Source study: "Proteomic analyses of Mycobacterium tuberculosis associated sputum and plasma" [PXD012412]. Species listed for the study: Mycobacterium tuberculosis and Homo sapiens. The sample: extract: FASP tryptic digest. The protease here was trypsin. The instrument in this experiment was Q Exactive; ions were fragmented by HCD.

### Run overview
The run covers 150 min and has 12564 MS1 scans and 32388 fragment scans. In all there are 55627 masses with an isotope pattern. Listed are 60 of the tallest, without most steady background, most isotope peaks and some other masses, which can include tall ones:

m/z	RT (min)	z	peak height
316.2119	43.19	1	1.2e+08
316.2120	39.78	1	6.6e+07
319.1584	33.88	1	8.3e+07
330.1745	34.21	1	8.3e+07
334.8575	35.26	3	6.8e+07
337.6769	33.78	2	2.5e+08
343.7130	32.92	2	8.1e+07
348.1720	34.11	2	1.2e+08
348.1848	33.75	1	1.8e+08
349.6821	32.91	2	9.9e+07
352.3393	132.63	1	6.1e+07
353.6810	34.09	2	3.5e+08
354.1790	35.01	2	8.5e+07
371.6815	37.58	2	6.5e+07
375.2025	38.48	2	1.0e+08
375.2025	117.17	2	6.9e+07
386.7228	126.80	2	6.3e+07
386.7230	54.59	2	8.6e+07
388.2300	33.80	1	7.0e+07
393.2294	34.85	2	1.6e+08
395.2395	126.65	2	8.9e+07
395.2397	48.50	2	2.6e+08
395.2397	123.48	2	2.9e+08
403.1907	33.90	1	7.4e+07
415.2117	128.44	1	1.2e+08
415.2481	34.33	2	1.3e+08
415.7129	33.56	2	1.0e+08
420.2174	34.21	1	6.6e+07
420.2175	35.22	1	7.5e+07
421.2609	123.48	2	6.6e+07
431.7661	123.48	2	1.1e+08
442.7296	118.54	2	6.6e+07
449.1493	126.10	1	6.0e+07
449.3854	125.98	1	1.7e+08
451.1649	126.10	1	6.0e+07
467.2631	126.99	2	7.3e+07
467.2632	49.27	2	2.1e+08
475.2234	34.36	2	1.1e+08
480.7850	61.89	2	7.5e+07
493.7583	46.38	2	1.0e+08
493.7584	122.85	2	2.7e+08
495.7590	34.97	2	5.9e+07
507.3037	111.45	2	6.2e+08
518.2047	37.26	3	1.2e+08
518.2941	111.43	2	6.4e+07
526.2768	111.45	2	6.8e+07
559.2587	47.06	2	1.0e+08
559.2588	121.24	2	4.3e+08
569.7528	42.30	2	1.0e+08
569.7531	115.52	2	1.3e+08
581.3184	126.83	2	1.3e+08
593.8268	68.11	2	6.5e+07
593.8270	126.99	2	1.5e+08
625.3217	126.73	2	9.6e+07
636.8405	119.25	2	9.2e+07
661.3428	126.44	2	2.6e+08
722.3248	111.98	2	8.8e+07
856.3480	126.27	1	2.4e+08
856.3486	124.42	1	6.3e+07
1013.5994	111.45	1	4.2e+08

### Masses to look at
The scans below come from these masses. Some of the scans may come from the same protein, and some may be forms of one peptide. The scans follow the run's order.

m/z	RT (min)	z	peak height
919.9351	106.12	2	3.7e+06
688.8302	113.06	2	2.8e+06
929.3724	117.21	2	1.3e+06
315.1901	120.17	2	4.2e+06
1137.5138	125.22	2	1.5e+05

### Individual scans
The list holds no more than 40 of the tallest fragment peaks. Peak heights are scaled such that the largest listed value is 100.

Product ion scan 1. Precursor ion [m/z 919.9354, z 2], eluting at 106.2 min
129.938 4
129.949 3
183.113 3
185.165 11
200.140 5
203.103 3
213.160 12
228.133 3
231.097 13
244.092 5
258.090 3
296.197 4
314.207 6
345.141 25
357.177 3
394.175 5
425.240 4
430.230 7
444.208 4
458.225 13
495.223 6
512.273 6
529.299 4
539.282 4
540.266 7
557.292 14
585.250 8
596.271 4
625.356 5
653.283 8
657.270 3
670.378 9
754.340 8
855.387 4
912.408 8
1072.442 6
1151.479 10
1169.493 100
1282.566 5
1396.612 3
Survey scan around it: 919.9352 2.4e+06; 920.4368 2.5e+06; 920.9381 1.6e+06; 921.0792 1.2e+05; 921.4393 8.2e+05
Candidate peptides:
* IVTENIPC(cam)GTTGTTC(cam)SK [0.99]
Protein: Mucin-5B (MUC5B, Q9HC84)
Fragment ions: 1169.49 is y11, 345.14 is internal TEN, 557.29 is b5, 231.10 is internal TE, 458.23 is internal TENI, 213.16 is b2, 185.17 is a2, 1151.48 is y11-H2O, 670.38 is b6, 912.41 is y9, 585.25 is y11++, 754.34 is y7, 540.27 is b5-NH3, 495.22 is y4, 1072.44 is y10, 314.21 is b3, 394.18 is y3, 1282.57 is y12, 200.14 is internal NI-CO, 244.09 is internal EN, 529.30 is a5, 596.27 is y5, 425.24 is b4-H2O, 539.28 is b5-H2O, 296.20 is b3-H2O, 855.39 is y8, 444.21 is internal VTEN, 228.13 is internal NI, 1396.61 is y13, 357.18 is internal ENI, 203.10 is internal TT, 258.09 is internal PC(cam)

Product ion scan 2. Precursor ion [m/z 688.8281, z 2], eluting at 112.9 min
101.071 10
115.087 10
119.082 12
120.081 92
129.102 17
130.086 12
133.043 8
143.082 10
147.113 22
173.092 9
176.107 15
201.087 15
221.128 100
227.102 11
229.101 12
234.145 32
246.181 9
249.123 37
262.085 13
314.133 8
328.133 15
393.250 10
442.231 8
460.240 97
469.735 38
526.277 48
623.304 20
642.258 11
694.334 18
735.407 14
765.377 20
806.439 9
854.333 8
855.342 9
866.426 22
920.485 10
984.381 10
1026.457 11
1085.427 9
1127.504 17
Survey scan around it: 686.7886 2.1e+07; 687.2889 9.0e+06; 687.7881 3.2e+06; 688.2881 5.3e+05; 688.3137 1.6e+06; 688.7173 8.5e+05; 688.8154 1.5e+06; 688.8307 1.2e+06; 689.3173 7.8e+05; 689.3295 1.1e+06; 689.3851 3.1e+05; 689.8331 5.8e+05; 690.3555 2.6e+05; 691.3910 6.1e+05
Candidate peptides: no peptide assigned

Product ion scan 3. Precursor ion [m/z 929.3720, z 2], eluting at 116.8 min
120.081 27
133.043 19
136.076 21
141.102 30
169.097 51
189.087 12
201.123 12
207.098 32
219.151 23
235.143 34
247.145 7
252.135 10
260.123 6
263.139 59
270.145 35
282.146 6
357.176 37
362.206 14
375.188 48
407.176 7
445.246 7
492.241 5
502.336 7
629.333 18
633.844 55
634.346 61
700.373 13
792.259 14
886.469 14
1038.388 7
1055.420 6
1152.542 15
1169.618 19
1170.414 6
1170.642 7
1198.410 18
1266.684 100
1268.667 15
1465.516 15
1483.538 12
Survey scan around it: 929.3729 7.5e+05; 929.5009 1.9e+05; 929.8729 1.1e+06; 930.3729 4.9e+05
Candidate peptides:
* VFC(cam)C(cam)NYGHC(cam)PSTPATS [0.90]
Protein: Mucin-5B (MUC5B, Q9HC84)
Fragment ions: 375.19 is y4, 357.18 is y4-H2O, 270.15 is internal TPA, 207.10 is y2, 120.08 is Imm-F, 219.15 is a2, 136.08 is Imm-Y, 133.04 is Imm-C(cam), 1198.41 is b9, 189.09 is y2-H2O, 1483.54 is b12, 252.14 is internal TPA-H2O, 1038.39 is b8, 407.18 is b3, 247.15 is b2, 260.12 is y3-H2O

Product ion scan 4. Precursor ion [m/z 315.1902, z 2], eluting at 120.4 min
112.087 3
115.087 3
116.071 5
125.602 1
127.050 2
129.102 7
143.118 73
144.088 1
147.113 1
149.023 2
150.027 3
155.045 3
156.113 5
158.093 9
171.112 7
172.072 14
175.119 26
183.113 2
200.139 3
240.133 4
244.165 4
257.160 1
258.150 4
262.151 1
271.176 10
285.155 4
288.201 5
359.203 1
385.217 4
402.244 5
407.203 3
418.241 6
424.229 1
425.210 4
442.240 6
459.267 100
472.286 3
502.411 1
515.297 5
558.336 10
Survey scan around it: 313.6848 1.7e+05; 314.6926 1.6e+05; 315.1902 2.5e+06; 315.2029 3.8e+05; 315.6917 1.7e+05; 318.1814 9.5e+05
Candidate peptides:
* LGGGGLR [0.50]
* GLGAGVR [0.45]
The fragments do not clearly separate these candidates.
Protein: RNA-binding protein MEX3A (MEX3A, A1L020), if the peptide is right
Fragment ions (best match): 459.27 is y5, 143.12 is a2, 175.12 is y1, 172.07 is internal GGG, 271.18 is y2-NH3, 158.09 is y1-NH3, 171.11 is b2, 442.24 is y5-NH3, 402.24 is y4, 288.20 is y2, 385.22 is y4-NH3, 285.16 is b4, 112.09 is Imm-R-NH3, 200.14 is a3, 257.16 is a4

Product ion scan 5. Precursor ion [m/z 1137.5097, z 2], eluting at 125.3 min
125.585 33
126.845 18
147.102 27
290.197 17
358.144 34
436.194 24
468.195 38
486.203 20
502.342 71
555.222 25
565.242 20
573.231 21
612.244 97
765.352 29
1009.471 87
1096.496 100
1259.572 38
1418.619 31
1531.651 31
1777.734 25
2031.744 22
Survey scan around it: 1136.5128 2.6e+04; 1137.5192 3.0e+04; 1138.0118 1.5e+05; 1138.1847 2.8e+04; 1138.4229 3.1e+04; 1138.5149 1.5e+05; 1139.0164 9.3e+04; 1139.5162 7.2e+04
Candidate peptides:
* C(pyrocam)LTQSGINGTYSPFSLETC(cam)R [0.40]
Protein: Grancalcin (GCA, P28676), if the peptide is right
Fragment ions: 1096.50 is y9, 612.24 is b6-H2O, 1009.47 is y8, 468.20 is b4-H2O, 1259.57 is y10, 358.14 is b3, 765.35 is y6, 555.22 is b5-H2O, 436.19 is y3, 573.23 is b5, 565.24 is y4, 486.20 is b4

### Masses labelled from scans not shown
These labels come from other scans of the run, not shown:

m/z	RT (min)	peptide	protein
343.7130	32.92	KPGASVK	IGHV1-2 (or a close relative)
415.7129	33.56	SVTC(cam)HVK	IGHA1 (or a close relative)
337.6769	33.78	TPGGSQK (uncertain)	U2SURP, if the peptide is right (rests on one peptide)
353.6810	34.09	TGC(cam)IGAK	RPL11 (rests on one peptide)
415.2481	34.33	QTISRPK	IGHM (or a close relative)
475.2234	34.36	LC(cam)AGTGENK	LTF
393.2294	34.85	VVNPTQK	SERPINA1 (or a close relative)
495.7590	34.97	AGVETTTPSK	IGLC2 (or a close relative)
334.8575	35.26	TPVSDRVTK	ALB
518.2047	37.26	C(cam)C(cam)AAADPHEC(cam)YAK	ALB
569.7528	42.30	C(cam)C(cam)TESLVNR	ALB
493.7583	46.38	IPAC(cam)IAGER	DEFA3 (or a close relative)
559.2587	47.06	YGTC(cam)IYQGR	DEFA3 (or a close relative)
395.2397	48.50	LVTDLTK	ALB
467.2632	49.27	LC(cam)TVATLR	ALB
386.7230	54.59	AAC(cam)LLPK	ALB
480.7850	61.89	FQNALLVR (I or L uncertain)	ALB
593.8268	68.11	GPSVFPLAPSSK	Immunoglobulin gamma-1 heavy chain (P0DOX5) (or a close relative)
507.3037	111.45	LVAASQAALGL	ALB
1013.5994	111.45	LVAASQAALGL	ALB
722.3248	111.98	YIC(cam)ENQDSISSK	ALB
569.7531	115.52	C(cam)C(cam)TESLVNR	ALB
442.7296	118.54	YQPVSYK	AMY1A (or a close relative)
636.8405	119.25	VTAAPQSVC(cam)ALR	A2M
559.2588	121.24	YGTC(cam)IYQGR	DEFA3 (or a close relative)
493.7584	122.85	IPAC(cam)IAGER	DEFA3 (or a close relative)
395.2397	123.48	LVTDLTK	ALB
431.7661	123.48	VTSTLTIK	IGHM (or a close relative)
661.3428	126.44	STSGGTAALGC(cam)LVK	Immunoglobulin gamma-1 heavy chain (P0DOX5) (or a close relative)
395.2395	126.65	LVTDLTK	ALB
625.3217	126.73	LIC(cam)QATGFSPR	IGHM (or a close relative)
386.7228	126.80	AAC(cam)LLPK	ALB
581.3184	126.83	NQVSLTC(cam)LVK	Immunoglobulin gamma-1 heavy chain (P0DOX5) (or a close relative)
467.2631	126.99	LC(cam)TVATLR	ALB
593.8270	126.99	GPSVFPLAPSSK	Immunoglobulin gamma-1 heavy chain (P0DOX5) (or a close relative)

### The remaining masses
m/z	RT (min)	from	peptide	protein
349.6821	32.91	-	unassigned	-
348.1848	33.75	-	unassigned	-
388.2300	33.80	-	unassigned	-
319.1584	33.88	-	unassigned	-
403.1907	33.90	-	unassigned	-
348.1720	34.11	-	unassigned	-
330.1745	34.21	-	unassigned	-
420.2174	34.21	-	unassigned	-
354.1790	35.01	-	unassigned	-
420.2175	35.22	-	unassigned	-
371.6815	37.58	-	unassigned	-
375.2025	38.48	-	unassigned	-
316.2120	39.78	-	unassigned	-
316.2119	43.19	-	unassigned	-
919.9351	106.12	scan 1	IVTENIPC(cam)GTTGTTC(cam)SK	MUC5B
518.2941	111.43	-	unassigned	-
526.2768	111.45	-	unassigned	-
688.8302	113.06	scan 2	unassigned	-
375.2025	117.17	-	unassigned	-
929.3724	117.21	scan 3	VFC(cam)C(cam)NYGHC(cam)PSTPATS	MUC5B
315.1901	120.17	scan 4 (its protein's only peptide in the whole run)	LGGGGLR (only a guess)	MEX3A, if the peptide is right (rests on one peptide)
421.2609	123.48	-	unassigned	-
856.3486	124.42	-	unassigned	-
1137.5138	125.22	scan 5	C(pyrocam)LTQSGINGTYSPFSLETC(cam)R (only a guess)	GCA, if the peptide is right
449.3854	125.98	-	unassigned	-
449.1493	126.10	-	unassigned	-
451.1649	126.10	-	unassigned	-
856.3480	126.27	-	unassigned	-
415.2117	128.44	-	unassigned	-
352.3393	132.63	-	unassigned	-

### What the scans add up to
- Scans 1 and 3: 2 peptides of Mucin-5B (MUC5B, Q9HC84). These scans cover residues 937-953 and 2406-2421 of its 5762 residues.